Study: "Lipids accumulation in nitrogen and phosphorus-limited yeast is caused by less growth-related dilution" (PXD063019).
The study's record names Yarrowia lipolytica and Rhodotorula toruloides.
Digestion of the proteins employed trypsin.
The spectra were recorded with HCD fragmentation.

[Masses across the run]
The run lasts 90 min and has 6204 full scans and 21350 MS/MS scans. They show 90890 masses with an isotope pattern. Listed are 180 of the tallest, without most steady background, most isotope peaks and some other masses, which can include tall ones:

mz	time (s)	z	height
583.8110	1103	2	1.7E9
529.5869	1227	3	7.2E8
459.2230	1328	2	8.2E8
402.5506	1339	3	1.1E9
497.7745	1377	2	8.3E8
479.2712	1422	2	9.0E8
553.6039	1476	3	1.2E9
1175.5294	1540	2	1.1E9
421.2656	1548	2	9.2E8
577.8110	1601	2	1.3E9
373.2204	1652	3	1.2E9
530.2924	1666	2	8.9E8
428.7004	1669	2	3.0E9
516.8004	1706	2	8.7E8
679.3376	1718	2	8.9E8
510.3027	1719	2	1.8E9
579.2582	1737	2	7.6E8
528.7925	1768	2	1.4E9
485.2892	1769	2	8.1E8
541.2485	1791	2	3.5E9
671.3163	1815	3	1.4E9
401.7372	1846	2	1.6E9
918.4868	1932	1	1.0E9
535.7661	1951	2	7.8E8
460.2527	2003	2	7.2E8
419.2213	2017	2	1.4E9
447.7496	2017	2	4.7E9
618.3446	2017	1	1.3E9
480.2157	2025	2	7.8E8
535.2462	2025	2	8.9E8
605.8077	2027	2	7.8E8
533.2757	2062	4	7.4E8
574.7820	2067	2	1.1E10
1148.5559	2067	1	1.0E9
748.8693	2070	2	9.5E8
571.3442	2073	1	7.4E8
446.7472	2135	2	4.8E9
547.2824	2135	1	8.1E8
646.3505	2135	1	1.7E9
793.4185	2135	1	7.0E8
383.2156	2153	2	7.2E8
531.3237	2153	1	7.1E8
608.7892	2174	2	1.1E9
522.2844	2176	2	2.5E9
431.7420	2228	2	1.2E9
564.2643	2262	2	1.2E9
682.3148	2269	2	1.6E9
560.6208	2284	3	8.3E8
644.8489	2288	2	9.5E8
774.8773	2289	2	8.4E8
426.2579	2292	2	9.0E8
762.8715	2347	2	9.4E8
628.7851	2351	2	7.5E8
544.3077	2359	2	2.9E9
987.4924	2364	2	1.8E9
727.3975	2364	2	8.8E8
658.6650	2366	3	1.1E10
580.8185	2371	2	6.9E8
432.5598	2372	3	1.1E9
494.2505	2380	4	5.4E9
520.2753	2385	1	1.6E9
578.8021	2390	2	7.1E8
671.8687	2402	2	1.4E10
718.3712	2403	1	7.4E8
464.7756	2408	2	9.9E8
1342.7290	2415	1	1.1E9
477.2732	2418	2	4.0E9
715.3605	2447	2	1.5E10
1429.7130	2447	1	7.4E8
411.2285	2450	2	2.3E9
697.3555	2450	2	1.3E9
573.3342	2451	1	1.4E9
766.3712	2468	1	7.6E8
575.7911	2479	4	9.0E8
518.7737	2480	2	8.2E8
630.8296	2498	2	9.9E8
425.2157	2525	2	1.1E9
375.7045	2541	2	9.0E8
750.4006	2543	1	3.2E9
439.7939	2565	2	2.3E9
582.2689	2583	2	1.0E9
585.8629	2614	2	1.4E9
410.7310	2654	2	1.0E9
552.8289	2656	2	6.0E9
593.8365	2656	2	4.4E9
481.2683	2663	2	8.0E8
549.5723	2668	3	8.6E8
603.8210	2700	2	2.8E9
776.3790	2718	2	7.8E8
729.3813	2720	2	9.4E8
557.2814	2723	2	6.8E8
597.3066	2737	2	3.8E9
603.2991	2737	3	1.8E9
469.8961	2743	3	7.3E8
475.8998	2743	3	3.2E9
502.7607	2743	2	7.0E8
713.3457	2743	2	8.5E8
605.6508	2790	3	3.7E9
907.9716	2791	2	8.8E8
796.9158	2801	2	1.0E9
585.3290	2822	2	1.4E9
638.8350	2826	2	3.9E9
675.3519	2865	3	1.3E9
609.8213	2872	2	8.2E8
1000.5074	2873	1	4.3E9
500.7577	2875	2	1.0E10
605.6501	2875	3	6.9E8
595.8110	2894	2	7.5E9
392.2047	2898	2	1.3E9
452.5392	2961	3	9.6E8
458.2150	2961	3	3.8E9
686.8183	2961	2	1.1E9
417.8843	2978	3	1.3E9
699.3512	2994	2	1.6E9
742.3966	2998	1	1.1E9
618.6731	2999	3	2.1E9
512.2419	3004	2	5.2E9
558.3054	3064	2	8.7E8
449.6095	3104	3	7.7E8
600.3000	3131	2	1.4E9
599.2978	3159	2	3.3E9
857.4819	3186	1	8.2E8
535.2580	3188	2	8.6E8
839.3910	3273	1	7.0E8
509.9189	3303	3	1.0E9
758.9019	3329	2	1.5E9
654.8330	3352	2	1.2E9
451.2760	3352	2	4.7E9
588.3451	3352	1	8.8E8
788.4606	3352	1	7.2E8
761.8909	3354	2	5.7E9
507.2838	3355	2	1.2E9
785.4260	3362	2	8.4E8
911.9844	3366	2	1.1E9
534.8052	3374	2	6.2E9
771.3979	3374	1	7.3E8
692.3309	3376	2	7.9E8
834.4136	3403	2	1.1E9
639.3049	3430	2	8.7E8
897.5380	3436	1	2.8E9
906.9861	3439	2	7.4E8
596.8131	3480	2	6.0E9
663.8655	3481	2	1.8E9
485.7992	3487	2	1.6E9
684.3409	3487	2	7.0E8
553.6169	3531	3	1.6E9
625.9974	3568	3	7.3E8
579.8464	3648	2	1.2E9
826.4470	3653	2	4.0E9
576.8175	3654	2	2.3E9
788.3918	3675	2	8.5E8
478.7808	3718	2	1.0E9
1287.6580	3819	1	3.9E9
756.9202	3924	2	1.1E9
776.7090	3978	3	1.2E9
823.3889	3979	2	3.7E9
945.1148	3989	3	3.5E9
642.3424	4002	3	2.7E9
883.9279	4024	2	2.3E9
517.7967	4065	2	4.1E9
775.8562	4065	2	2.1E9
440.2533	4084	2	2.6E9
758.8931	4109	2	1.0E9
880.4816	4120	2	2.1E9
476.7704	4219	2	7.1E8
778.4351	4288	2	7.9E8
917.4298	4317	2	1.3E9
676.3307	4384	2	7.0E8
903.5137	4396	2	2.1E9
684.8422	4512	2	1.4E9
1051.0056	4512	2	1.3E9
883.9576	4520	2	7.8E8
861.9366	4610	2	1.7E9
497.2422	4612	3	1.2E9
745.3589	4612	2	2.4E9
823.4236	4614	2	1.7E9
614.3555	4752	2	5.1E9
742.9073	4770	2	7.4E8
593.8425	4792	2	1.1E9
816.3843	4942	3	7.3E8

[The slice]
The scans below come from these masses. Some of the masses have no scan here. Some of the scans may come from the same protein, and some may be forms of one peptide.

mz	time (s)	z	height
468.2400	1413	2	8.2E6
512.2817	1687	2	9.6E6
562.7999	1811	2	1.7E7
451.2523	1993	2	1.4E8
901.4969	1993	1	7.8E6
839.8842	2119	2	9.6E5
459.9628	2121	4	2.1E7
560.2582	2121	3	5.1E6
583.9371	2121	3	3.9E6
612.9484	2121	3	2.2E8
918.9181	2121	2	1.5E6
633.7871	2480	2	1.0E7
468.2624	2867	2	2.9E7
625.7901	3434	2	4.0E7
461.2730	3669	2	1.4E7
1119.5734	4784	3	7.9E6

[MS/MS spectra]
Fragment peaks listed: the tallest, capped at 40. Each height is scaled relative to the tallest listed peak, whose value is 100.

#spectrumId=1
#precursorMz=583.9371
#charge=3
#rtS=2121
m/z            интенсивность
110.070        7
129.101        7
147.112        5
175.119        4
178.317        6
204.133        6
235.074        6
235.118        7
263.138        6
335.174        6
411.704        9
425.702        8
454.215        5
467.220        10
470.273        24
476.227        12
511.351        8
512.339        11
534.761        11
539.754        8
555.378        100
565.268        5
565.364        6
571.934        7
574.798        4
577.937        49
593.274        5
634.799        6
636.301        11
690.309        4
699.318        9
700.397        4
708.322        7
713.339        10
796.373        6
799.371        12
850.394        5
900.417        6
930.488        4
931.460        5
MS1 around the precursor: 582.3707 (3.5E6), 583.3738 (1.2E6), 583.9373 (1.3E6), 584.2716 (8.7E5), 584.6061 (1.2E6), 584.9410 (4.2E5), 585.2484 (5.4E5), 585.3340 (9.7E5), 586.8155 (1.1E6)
Interpreted peaks: 147.112 [y1 +K]; 204.133 [y2 +G]; 335.174 [y3 +M]; 565.268 [y5 +TE]; 636.301 [y6 +A]; 799.371 [y7 +Y]; 900.417 [y8 +T]; 796.373 [y13^2]; 713.339 [b6]; 850.394 [b7 +H]; 425.702 [b7^2]; 476.227 [b8^2 +T]; 593.274 [b10^2 +YA]; 708.322 [b12^2 +TE]; 129.101 [y1-18]; 467.220 [b8-18^2]; 634.799 [b11-18^2]; 699.318 [b12-18^2]; 577.937 [p-18^3]; 110.070 [immonium H]
Match: ASWRPDHTYATEMGK - 99%
Protein: RHTO0S06e01860g1_1 (RHTO0S_06e01860g, A0A061B1D8)

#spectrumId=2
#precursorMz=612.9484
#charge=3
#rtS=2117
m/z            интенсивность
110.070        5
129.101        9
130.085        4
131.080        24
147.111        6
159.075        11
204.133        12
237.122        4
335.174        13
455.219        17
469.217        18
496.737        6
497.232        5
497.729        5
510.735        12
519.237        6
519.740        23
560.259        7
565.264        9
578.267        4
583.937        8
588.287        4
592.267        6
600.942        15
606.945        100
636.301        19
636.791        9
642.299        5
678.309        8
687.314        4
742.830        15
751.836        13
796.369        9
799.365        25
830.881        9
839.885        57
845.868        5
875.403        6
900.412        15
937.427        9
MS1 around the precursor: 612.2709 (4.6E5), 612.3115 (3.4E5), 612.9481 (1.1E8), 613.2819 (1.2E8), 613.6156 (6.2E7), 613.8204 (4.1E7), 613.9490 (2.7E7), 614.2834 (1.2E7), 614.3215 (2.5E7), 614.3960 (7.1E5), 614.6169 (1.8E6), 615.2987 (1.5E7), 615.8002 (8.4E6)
Relative to scan 1, the neutral mass is about 87.03 Da heavier. The two peak together, so the shorter may have broken off the longer in the ion source. Shared peaks include scan 1's y1, y2, y3, y5, y6, y7, y8 and y13^2. Moved by the same mass, divided by the ion's charge: scan 1's b7 to 937.427 (b8 here), b7^2 to 469.217 (b8^2 here), b8^2 to 519.740 (b9^2 here), b10^2 to 636.791 (b11^2 here), b12^2 to 751.836 (b13^2 here).
Interpreted peaks: 147.111 [y1 +K]; 204.133 [y2 +G]; 335.174 [y3 +M]; 565.264 [y5 +TE]; 636.301 [y6 +A]; 799.365 [y7 +Y]; 900.412 [y8 +T]; 519.237 [y9^2 +H]; 796.369 [y13^2]; 839.885 [y14^2 +S]; 560.259 [y14^3]; 875.403 [y15^2 +A]; 583.937 [y15^3]; 159.075 [b2 +SA]; 588.287 [b5 +SWR]; 937.427 [b8 +PDH]; 469.217 [b8^2]; 519.740 [b9^2 +T]; 636.791 [b11^2 +YA]; 687.314 [b12^2 +T]; 751.836 [b13^2 +E]; 845.868 [b15^2 +MG]; 129.101 [y1-18]; 130.085 [y1-17]; 830.881 [y14-18^2]; 510.735 [b9-18^2]; 592.267 [b10-18^2]; 678.309 [b12-18^2]; 742.830 [b13-18^2]; 131.080 [a2]; 606.945 [p-18^3]; 110.070 [immonium H]
Match: SASWRPDHTYATEMGK - 99%
Protein: RHTO0S06e01860g1_1 (RHTO0S_06e01860g, A0A061B1D8)

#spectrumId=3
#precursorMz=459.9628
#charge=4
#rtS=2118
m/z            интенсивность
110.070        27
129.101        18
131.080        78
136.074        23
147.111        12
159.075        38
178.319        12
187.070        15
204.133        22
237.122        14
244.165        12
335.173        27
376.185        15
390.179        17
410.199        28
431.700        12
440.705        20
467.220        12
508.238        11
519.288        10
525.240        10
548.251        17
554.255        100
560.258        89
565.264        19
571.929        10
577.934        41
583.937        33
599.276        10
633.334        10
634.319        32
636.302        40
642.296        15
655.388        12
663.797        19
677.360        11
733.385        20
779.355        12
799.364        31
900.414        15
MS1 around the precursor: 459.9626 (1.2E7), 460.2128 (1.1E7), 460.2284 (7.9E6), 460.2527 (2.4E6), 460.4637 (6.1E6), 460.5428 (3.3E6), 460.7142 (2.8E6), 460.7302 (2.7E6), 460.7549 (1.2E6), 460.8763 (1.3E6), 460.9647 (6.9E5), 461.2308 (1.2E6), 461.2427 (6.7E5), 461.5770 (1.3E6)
Same neutral mass as scan 2, in a different charge state and at about the same time. Recurring here: scan 2's y2, y3, y5, y6, y7, y8, y14^3 and y15^3.
Interpreted peaks: 147.111 [y1 +K]; 204.133 [y2 +G]; 335.173 [y3 +M]; 565.264 [y5 +TE]; 636.302 [y6 +A]; 799.364 [y7 +Y]; 900.414 [y8 +T]; 560.258 [y14^3]; 583.937 [y15^3 +A]; 159.075 [b2 +SA]; 129.101 [y1-18]; 131.080 [a2]; 110.070 [immonium H]; 136.074 [immonium Y]
Match: SASWRPDHTYATEMGK - 99%
Protein: RHTO0S06e01860g1_1 (RHTO0S_06e01860g, A0A061B1D8)

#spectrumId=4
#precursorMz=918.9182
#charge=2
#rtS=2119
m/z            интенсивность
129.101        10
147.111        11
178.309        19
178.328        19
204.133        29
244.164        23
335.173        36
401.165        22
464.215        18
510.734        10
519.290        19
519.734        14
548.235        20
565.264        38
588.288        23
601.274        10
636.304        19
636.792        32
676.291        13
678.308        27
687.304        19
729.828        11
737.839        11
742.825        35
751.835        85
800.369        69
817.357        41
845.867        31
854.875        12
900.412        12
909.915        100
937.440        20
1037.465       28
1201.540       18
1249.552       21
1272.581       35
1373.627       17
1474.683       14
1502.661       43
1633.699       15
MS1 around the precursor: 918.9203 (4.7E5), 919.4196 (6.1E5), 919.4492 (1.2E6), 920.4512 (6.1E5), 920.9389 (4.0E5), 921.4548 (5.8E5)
Same neutral mass as scan 3, in a different charge state and at about the same time. The peaks in common include that scan's y1, y2, y3, y5, y6 and y8.
Interpreted peaks: 147.111 [y1 +K]; 204.133 [y2 +G]; 335.173 [y3 +M]; 464.215 [y4 +E]; 565.264 [y5 +T]; 636.304 [y6 +A]; 900.412 [y8 +TY]; 1037.465 [y9 +H]; 1249.552 [y11 +PD]; 588.288 [b5]; 800.369 [b7 +PD]; 937.440 [b8 +H]; 519.734 [b9^2 +T]; 1201.540 [b10 +Y]; 601.274 [b10^2]; 1272.581 [b11 +A]; 636.792 [b11^2]; 1373.627 [b12 +T]; 687.304 [b12^2]; 1502.661 [b13 +E]; 751.835 [b13^2]; 1633.699 [b14 +M]; 817.357 [b14^2]; 845.867 [b15^2 +G]; 129.101 [y1-18]; 548.235 [y5-17]; 510.734 [b9-18^2]; 678.308 [b12-18^2]; 742.825 [b13-18^2]; 909.915 [p-18^2]
Match: SASWRPDHTYATEMGK - 99%
Protein: RHTO0S06e01860g1_1 (RHTO0S_06e01860g, A0A061B1D8)

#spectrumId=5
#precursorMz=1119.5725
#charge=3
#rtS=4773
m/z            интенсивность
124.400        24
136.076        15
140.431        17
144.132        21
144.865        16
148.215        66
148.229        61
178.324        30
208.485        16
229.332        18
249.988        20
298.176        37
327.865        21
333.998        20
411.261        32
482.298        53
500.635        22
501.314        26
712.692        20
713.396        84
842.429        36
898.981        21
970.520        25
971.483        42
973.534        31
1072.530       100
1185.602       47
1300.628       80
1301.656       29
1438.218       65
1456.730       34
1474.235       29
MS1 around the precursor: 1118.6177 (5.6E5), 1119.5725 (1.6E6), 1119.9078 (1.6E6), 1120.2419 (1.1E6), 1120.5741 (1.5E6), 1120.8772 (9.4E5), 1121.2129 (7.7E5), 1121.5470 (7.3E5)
Interpreted peaks: 501.314 [y4]; 713.396 [y6 +PD]; 842.429 [y7 +E]; 971.483 [y8 +E]; 1072.530 [y9 +T]; 1185.602 [y10 +I]; 1300.628 [y11 +D]; 1456.730 [y13 +GV]; 1438.218 [y27^2]; 298.176 [b3 +SPL]; 411.261 [b4 +L]; 482.298 [b5 +A]; 898.981 [b18-17^2]; 136.076 [immonium Y]
Match: SPLLAPFRPAAANGSYLSSGVDITEEPDQVVR - 90%
Protein: Putative amino acid transporter (FGENESH: predicted gene_8.428, A0A0K3CJ85)

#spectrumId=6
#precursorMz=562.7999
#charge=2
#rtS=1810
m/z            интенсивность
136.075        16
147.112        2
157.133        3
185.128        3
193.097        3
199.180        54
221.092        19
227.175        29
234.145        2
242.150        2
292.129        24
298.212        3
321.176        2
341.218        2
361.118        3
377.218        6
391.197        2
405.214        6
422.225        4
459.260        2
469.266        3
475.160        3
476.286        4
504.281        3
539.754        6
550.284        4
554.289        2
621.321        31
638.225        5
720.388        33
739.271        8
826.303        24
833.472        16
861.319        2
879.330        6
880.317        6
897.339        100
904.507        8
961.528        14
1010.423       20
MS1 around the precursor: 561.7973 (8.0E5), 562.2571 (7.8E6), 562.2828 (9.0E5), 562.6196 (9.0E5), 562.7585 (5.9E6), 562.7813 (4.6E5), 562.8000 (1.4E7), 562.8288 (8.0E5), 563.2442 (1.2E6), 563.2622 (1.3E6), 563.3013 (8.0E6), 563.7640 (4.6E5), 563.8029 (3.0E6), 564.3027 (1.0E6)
Interpreted peaks: 147.112 [y1 +K]; 234.145 [y2 +S]; 321.176 [y3 +S]; 422.225 [y4 +T]; 550.284 [y5 +Q]; 621.321 [y6 +A]; 720.388 [y7 +V]; 833.472 [y8 +L]; 904.507 [y9 +A]; 961.528 [y10 +G]; 221.092 [b2 +YG]; 292.129 [b3 +A]; 405.214 [b4 +L]; 504.281 [b5 +V]; 193.097 [a2]; 377.218 [a4]; 476.286 [a5]; 554.289 [p-17^2]; 242.150 [int(GAL)]; 341.218 [int(GALV)]; 136.075 [immonium Y]
Match: YGALVAQTSSK - 99%
Protein: Putative amino acid transporter (FGENESH: predicted gene_8.428, A0A0K3CJ85)

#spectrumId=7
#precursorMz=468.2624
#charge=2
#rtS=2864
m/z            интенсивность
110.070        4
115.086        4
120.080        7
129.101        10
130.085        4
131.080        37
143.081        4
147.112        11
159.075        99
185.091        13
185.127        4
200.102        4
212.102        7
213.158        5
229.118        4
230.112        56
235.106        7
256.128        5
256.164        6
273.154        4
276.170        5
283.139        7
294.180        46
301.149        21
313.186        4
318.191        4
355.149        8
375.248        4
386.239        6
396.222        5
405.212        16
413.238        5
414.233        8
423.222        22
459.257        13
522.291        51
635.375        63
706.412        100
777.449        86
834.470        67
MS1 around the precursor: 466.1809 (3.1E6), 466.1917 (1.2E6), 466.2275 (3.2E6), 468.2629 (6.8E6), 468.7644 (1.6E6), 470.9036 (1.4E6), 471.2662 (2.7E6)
Interpreted peaks: 147.112 [y1 +K]; 294.180 [y2 +F]; 423.222 [y3 +E]; 522.291 [y4 +V]; 635.375 [y5 +L]; 318.191 [y5^2]; 706.412 [y6 +A]; 777.449 [y7 +A]; 834.470 [y8 +G]; 159.075 [b2 +TG]; 230.112 [b3 +A]; 301.149 [b4 +A]; 414.233 [b5 +L]; 129.101 [y1-18]; 130.085 [y1-17]; 276.170 [y2-18]; 405.212 [y3-18]; 212.102 [b3-18]; 283.139 [b4-18]; 396.222 [b5-18]; 131.080 [a2]; 273.154 [a4]; 386.239 [a5]; 459.257 [p-18^2]; 115.086 [int(AA-28)]; 143.081 [int(AA)]; 185.127 [int(AL)]; 200.102 [int(GAA)]; 213.158 [int(LV)]; 229.118 [int(VE)]; 256.164 [int(AAL)]; 313.186 [int(GAAL)]; 413.238 [int(ALVE)]; 120.080 [immonium F]
Match: TGAALVEFK - 99%
Protein: Chalcone-flavanone isomerase-domain containing protein (FGENESH: predicted gene_9.221, A0A0K3CH23)

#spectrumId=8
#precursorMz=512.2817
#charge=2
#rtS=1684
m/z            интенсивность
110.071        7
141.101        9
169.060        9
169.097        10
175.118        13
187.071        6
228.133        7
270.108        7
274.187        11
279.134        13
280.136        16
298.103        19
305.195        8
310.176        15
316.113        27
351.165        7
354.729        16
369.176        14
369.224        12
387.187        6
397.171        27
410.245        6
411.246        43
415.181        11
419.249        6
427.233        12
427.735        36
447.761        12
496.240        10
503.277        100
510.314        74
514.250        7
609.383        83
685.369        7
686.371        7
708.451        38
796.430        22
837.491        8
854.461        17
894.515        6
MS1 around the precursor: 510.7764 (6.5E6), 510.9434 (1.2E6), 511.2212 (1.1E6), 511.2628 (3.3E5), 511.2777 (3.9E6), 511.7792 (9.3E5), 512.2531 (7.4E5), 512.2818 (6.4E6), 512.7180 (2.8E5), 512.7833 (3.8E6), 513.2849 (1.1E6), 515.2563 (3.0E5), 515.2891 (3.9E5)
Interpreted peaks: 175.118 [y1 +R]; 274.187 [y2 +V]; 411.246 [y3 +H]; 510.314 [y4 +V]; 609.383 [y5 +V]; 305.195 [y5^2]; 708.451 [y6 +V]; 354.729 [y6^2]; 837.491 [y7 +E]; 419.249 [y7^2]; 894.515 [y8 +G]; 447.761 [y8^2]; 187.071 [b2 +EG]; 316.113 [b3 +E]; 415.181 [b4 +V]; 514.250 [b5 +V]; 410.245 [y7-18^2]; 169.060 [b2-18]; 298.103 [b3-18]; 397.171 [b4-18]; 496.240 [b5-18]; 387.187 [a4]; 503.277 [p-18^2]; 110.071 [immonium H]
Match: EGEVVVHVR - 99%
Protein: L-arabinitol 4-dehydrogenase (FGENESH: predicted gene_3.207, A0A0K3CBI3)

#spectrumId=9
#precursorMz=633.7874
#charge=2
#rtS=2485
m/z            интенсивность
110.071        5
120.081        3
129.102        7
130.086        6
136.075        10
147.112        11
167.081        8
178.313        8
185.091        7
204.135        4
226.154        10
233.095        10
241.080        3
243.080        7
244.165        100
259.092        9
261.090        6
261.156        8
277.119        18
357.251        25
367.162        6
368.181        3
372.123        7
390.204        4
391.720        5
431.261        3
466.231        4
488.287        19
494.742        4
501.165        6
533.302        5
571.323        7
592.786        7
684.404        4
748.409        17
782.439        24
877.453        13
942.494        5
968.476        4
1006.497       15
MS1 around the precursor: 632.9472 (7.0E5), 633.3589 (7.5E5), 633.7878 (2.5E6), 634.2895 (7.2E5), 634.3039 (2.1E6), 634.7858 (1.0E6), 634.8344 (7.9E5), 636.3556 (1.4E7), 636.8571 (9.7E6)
Interpreted peaks: 147.112 [y1 +K]; 204.135 [y2 +G]; 261.156 [y3 +G]; 431.261 [y5 +GL]; 488.287 [y6 +G]; 748.409 [y8 +LM[Oxidation]]; 877.453 [y9 +E]; 1006.497 [y10 +E]; 261.090 [b2 +EM]; 129.102 [y1-18]; 130.086 [y1-17]; 571.323 [y7-64]; 684.404 [y8-64]; 942.494 [y10-64]; 494.742 [y10-18^2]; 243.080 [b2-18]; 372.123 [b3-18]; 501.165 [b4-18]; 233.095 [a2]
Match: EMEELM[Oxidation]GGLGGK - 99%
Protein: Protein YAE1 (FGENESH: predicted gene_5.287, A0A0K3CI41)

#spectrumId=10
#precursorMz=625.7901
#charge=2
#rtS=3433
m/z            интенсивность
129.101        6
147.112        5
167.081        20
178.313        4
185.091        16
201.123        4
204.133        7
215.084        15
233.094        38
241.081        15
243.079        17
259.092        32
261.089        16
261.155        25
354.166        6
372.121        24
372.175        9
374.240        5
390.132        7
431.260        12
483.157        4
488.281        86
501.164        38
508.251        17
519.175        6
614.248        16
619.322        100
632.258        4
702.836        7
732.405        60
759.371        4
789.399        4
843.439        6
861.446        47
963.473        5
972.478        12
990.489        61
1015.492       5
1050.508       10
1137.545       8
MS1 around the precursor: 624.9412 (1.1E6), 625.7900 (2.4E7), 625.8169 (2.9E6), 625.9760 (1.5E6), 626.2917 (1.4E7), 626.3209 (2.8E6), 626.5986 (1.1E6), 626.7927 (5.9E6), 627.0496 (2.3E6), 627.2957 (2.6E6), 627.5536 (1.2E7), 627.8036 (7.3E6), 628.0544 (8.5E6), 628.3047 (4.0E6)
Relative to scan 9, this peptide measures about 15.99 Da lighter. The peaks in common include scan 9's b2, y1, y2, y3, y5 and y6. Shifted by that mass: scan 9's y8 to 732.405, y9 to 861.446, y10 to 990.489.
Interpreted peaks: 147.112 [y1 +K]; 204.133 [y2 +G]; 261.155 [y3 +G]; 374.240 [y4 +L]; 431.260 [y5 +G]; 488.281 [y6 +G]; 619.322 [y7 +M]; 732.405 [y8 +L]; 861.446 [y9 +E]; 990.489 [y10 +E]; 261.089 [b2 +EM]; 390.132 [b3 +E]; 519.175 [b4 +E]; 632.258 [b5 +L]; 129.101 [y1-18]; 843.439 [y9-18]; 972.478 [y10-18]; 243.079 [b2-18]; 372.121 [b3-18]; 501.164 [b4-18]; 614.248 [b5-18]; 233.094 [a2]; 241.081 [int(EE-18)]; 259.092 [int(EE)]; 354.166 [int(EEL-18)]; 372.175 [int(EEL)]
Match: EMEELMGGLGGK - 99%
Protein: Protein YAE1 (FGENESH: predicted gene_5.287, A0A0K3CI41)

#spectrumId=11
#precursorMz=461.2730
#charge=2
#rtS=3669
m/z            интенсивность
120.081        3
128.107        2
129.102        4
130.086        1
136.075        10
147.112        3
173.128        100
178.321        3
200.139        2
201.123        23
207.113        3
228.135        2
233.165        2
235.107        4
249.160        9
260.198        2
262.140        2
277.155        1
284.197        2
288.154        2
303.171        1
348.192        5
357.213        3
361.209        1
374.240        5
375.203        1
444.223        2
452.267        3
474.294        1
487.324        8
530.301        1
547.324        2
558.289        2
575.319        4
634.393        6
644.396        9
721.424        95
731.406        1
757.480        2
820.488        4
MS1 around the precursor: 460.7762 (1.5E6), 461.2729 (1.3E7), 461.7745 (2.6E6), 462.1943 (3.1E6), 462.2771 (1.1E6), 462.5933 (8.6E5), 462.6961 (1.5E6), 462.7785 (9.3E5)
Interpreted peaks: 147.112 [y1 +K]; 260.198 [y2 +I]; 374.240 [y3 +N]; 487.324 [y4 +L]; 634.393 [y5 +F]; 721.424 [y6 +S]; 361.209 [y6^2]; 820.488 [y7 +V]; 201.123 [b2 +TV]; 288.154 [b3 +S]; 129.102 [y1-18]; 130.086 [y1-17]; 357.213 [y3-17]; 530.301 [b5-18]; 173.128 [a2]; 452.267 [p-18^2]; 200.139 [int(LN-28)]; 207.113 [int(SF-28)]; 228.135 [int(LN)]; 235.107 [int(SF)]; 348.192 [int(SFL)]; 375.203 [int(FLN)]; 120.081 [immonium F]
Match: TVSFLNIK - 99%
Protein: Chalcone-flavanone isomerase-domain containing protein (FGENESH: predicted gene_9.221, A0A0K3CH23)

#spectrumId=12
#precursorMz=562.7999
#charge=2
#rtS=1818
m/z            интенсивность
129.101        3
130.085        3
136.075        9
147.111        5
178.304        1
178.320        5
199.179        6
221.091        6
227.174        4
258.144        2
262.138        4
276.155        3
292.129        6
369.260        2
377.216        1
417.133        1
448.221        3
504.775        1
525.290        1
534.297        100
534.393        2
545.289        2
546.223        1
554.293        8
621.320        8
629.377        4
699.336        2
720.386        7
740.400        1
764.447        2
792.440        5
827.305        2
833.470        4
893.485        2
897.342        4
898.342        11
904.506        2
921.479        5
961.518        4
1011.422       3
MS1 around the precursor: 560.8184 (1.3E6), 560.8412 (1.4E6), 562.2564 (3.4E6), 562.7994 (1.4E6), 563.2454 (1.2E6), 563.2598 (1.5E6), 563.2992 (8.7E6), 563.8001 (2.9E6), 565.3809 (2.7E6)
Same precursor as scan 6 and at about the same time. Recurring here: that scan's b2, b3, y1, y6, y7, y8, y9 and y10.
Interpreted peaks: 147.111 [y1 +K]; 621.320 [y6]; 720.386 [y7 +V]; 833.470 [y8 +L]; 904.506 [y9 +A]; 961.518 [y10 +G]; 221.091 [b2 +YG]; 292.129 [b3 +A]; 129.101 [y1-18]; 130.085 [y1-17]; 136.075 [immonium Y]
Match: YGALVAQTSSK - 99%
Protein: Putative amino acid transporter (FGENESH: predicted gene_8.428, A0A0K3CJ85)

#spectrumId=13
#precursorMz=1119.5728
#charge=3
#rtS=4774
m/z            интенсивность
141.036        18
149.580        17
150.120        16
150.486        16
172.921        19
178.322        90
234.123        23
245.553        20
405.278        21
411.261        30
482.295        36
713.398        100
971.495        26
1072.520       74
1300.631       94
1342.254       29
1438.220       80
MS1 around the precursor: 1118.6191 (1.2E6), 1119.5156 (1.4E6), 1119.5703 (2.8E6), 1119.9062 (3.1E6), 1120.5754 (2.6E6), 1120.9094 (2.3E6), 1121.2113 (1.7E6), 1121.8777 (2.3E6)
Same precursor as scan 5 and at about the same time. Shared peaks include scan 5's b4, b5, y6, y8, y9, y11 and y27^2.
Interpreted peaks: 713.398 [y6]; 971.495 [y8 +EE]; 1072.520 [y9 +T]; 1300.631 [y11 +DI]; 1438.220 [y27^2]; 411.261 [b4]; 482.295 [b5 +A]
Match: SPLLAPFRPAAANGSYLSSGVDITEEPDQVVR - 60%
Protein: Putative amino acid transporter (FGENESH: predicted gene_8.428, A0A0K3CJ85), if the peptide is right

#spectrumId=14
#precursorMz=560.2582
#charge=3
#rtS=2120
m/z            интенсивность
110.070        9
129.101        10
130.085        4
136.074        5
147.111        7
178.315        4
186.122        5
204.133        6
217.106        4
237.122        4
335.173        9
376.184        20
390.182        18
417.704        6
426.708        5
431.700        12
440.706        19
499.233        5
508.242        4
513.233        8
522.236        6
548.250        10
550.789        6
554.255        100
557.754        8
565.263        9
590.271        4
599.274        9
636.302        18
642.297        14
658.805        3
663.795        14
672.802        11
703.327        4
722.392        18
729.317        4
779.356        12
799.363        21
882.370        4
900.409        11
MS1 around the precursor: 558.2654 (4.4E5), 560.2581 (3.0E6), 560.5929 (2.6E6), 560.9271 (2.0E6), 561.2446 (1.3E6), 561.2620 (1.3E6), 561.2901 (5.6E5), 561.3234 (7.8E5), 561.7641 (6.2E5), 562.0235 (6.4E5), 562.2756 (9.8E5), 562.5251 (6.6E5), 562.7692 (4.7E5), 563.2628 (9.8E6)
Relative to scan 1, this peptide measures about 71.04 Da lighter. The two peak together, so the shorter may have broken off the longer in the ion source. Recurring here: that scan's y1, y2, y3, y5, y6, y7 and y8. Shifted by that mass, divided by the ion's charge: scan 1's b6 to 642.297 (b5 here), b7 to 779.356 (b6 here), b7^2 to 390.182 (b6^2 here), b8^2 to 440.706 (b7^2 here), b10^2 to 557.754 (b9^2 here).
Interpreted peaks: 147.111 [y1 +K]; 204.133 [y2 +G]; 335.173 [y3 +M]; 565.263 [y5 +TE]; 636.302 [y6 +A]; 799.363 [y7 +Y]; 900.409 [y8 +T]; 703.327 [y12^2]; 642.297 [b5]; 779.356 [b6 +H]; 390.182 [b6^2]; 440.706 [b7^2 +T]; 522.236 [b8^2 +Y]; 557.754 [b9^2 +A]; 672.802 [b11^2 +TE]; 129.101 [y1-18]; 130.085 [y1-17]; 186.122 [y2-18]; 431.700 [b7-18^2]; 513.233 [b8-18^2]; 599.274 [b10-18^2]; 663.795 [b11-18^2]; 729.317 [b12-18^2]; 554.255 [p-18^3]; 110.070 [immonium H]; 136.074 [immonium Y]
Match: SWRPDHTYATEMGK - 99%
Protein: RHTO0S06e01860g1_1 (RHTO0S_06e01860g, A0A061B1D8)

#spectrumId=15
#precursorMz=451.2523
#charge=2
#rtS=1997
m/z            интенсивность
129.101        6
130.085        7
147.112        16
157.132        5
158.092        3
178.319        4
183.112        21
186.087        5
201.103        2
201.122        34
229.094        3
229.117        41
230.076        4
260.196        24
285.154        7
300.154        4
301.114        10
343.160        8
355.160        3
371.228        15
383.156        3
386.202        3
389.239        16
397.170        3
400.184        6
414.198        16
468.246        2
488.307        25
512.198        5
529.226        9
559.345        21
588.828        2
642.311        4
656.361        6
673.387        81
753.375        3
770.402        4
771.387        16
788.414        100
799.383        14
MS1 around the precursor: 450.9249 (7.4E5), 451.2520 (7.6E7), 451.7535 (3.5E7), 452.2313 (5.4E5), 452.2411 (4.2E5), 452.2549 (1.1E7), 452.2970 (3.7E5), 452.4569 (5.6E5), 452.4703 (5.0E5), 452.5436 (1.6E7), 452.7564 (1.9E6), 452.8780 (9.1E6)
Interpreted peaks: 147.112 [y1 +K]; 260.196 [y2 +I]; 389.239 [y3 +E]; 488.307 [y4 +V]; 559.345 [y5 +A]; 673.387 [y6 +N]; 788.414 [y7 +D]; 229.117 [b2 +LD]; 343.160 [b3 +N]; 414.198 [b4 +A]; 642.311 [b6 +VE]; 129.101 [y1-18]; 130.085 [y1-17]; 371.228 [y3-18]; 656.361 [y6-17]; 770.402 [y7-18]; 771.387 [y7-17]; 386.202 [y7-17^2]; 397.170 [b4-17]; 201.122 [a2]; 158.092 [int(NA-28)]; 186.087 [int(NA)]; 230.076 [int(DN)]; 285.154 [int(NAV)]; 300.154 [int(AVE)]; 301.114 [int(DNA)]; 400.184 [int(DNAV)]
Match: LDNAVEIK - 99%
Protein: Alpha-1,4 glucan phosphorylase (FGENESH: predicted gene_5.446, A0A0K3CEU2)

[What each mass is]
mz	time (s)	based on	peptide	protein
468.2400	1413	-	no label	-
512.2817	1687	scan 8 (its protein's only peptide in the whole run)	EGEVVVHVR	L-arabinitol 4-dehydrogenase (A0A0K3CBI3) (rests on one peptide)
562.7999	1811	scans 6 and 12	YGALVAQTSSK	Putative amino acid transporter (A0A0K3CJ85)
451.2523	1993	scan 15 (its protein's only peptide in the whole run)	LDNAVEIK	Alpha-1,4 glucan phosphorylase (A0A0K3CEU2) (rests on one peptide)
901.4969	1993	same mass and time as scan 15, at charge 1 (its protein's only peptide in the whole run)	LDNAVEIK	Alpha-1,4 glucan phosphorylase (A0A0K3CEU2) (rests on one peptide)
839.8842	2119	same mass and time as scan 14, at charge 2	SWRPDHTYATEMGK	RHTO0S06e01860g1_1 (A0A061B1D8)
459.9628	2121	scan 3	SASWRPDHTYATEMGK	RHTO0S06e01860g1_1 (A0A061B1D8)
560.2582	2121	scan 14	SWRPDHTYATEMGK	RHTO0S06e01860g1_1 (A0A061B1D8)
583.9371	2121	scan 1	ASWRPDHTYATEMGK	RHTO0S06e01860g1_1 (A0A061B1D8)
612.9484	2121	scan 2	SASWRPDHTYATEMGK	RHTO0S06e01860g1_1 (A0A061B1D8)
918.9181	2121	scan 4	SASWRPDHTYATEMGK	RHTO0S06e01860g1_1 (A0A061B1D8)
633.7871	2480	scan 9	EMEELM[Oxidation]GGLGGK	Protein YAE1 (A0A0K3CI41)
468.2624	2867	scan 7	TGAALVEFK	Chalcone-flavanone isomerase-domain containing protein (A0A0K3CH23)
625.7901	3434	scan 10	EMEELMGGLGGK	Protein YAE1 (A0A0K3CI41)
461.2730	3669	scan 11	TVSFLNIK	Chalcone-flavanone isomerase-domain containing protein (A0A0K3CH23)
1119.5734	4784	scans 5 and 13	SPLLAPFRPAAANGSYLSSGVDITEEPDQVVR	Putative amino acid transporter (A0A0K3CJ85)

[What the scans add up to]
- Scans 1, 2, 3, 4 and 14: 3 peptides of RHTO0S06e01860g1_1 (RHTO0S_06e01860g, A0A061B1D8). These scans cover residues 512-527 of its 548 residues.
- Scans 5, 6 and 12: 2 peptides of Putative amino acid transporter (FGENESH: predicted gene_8.428, A0A0K3CJ85). These scans cover residues 156-187 and 643-653 of its 727 residues. Scan 13 may belong here too.
- Scans 7 and 11: 2 peptides of Chalcone-flavanone isomerase-domain containing protein (FGENESH: predicted gene_9.221, A0A0K3CH23). These scans cover residues 113-120 and 225-233 of its 322 residues.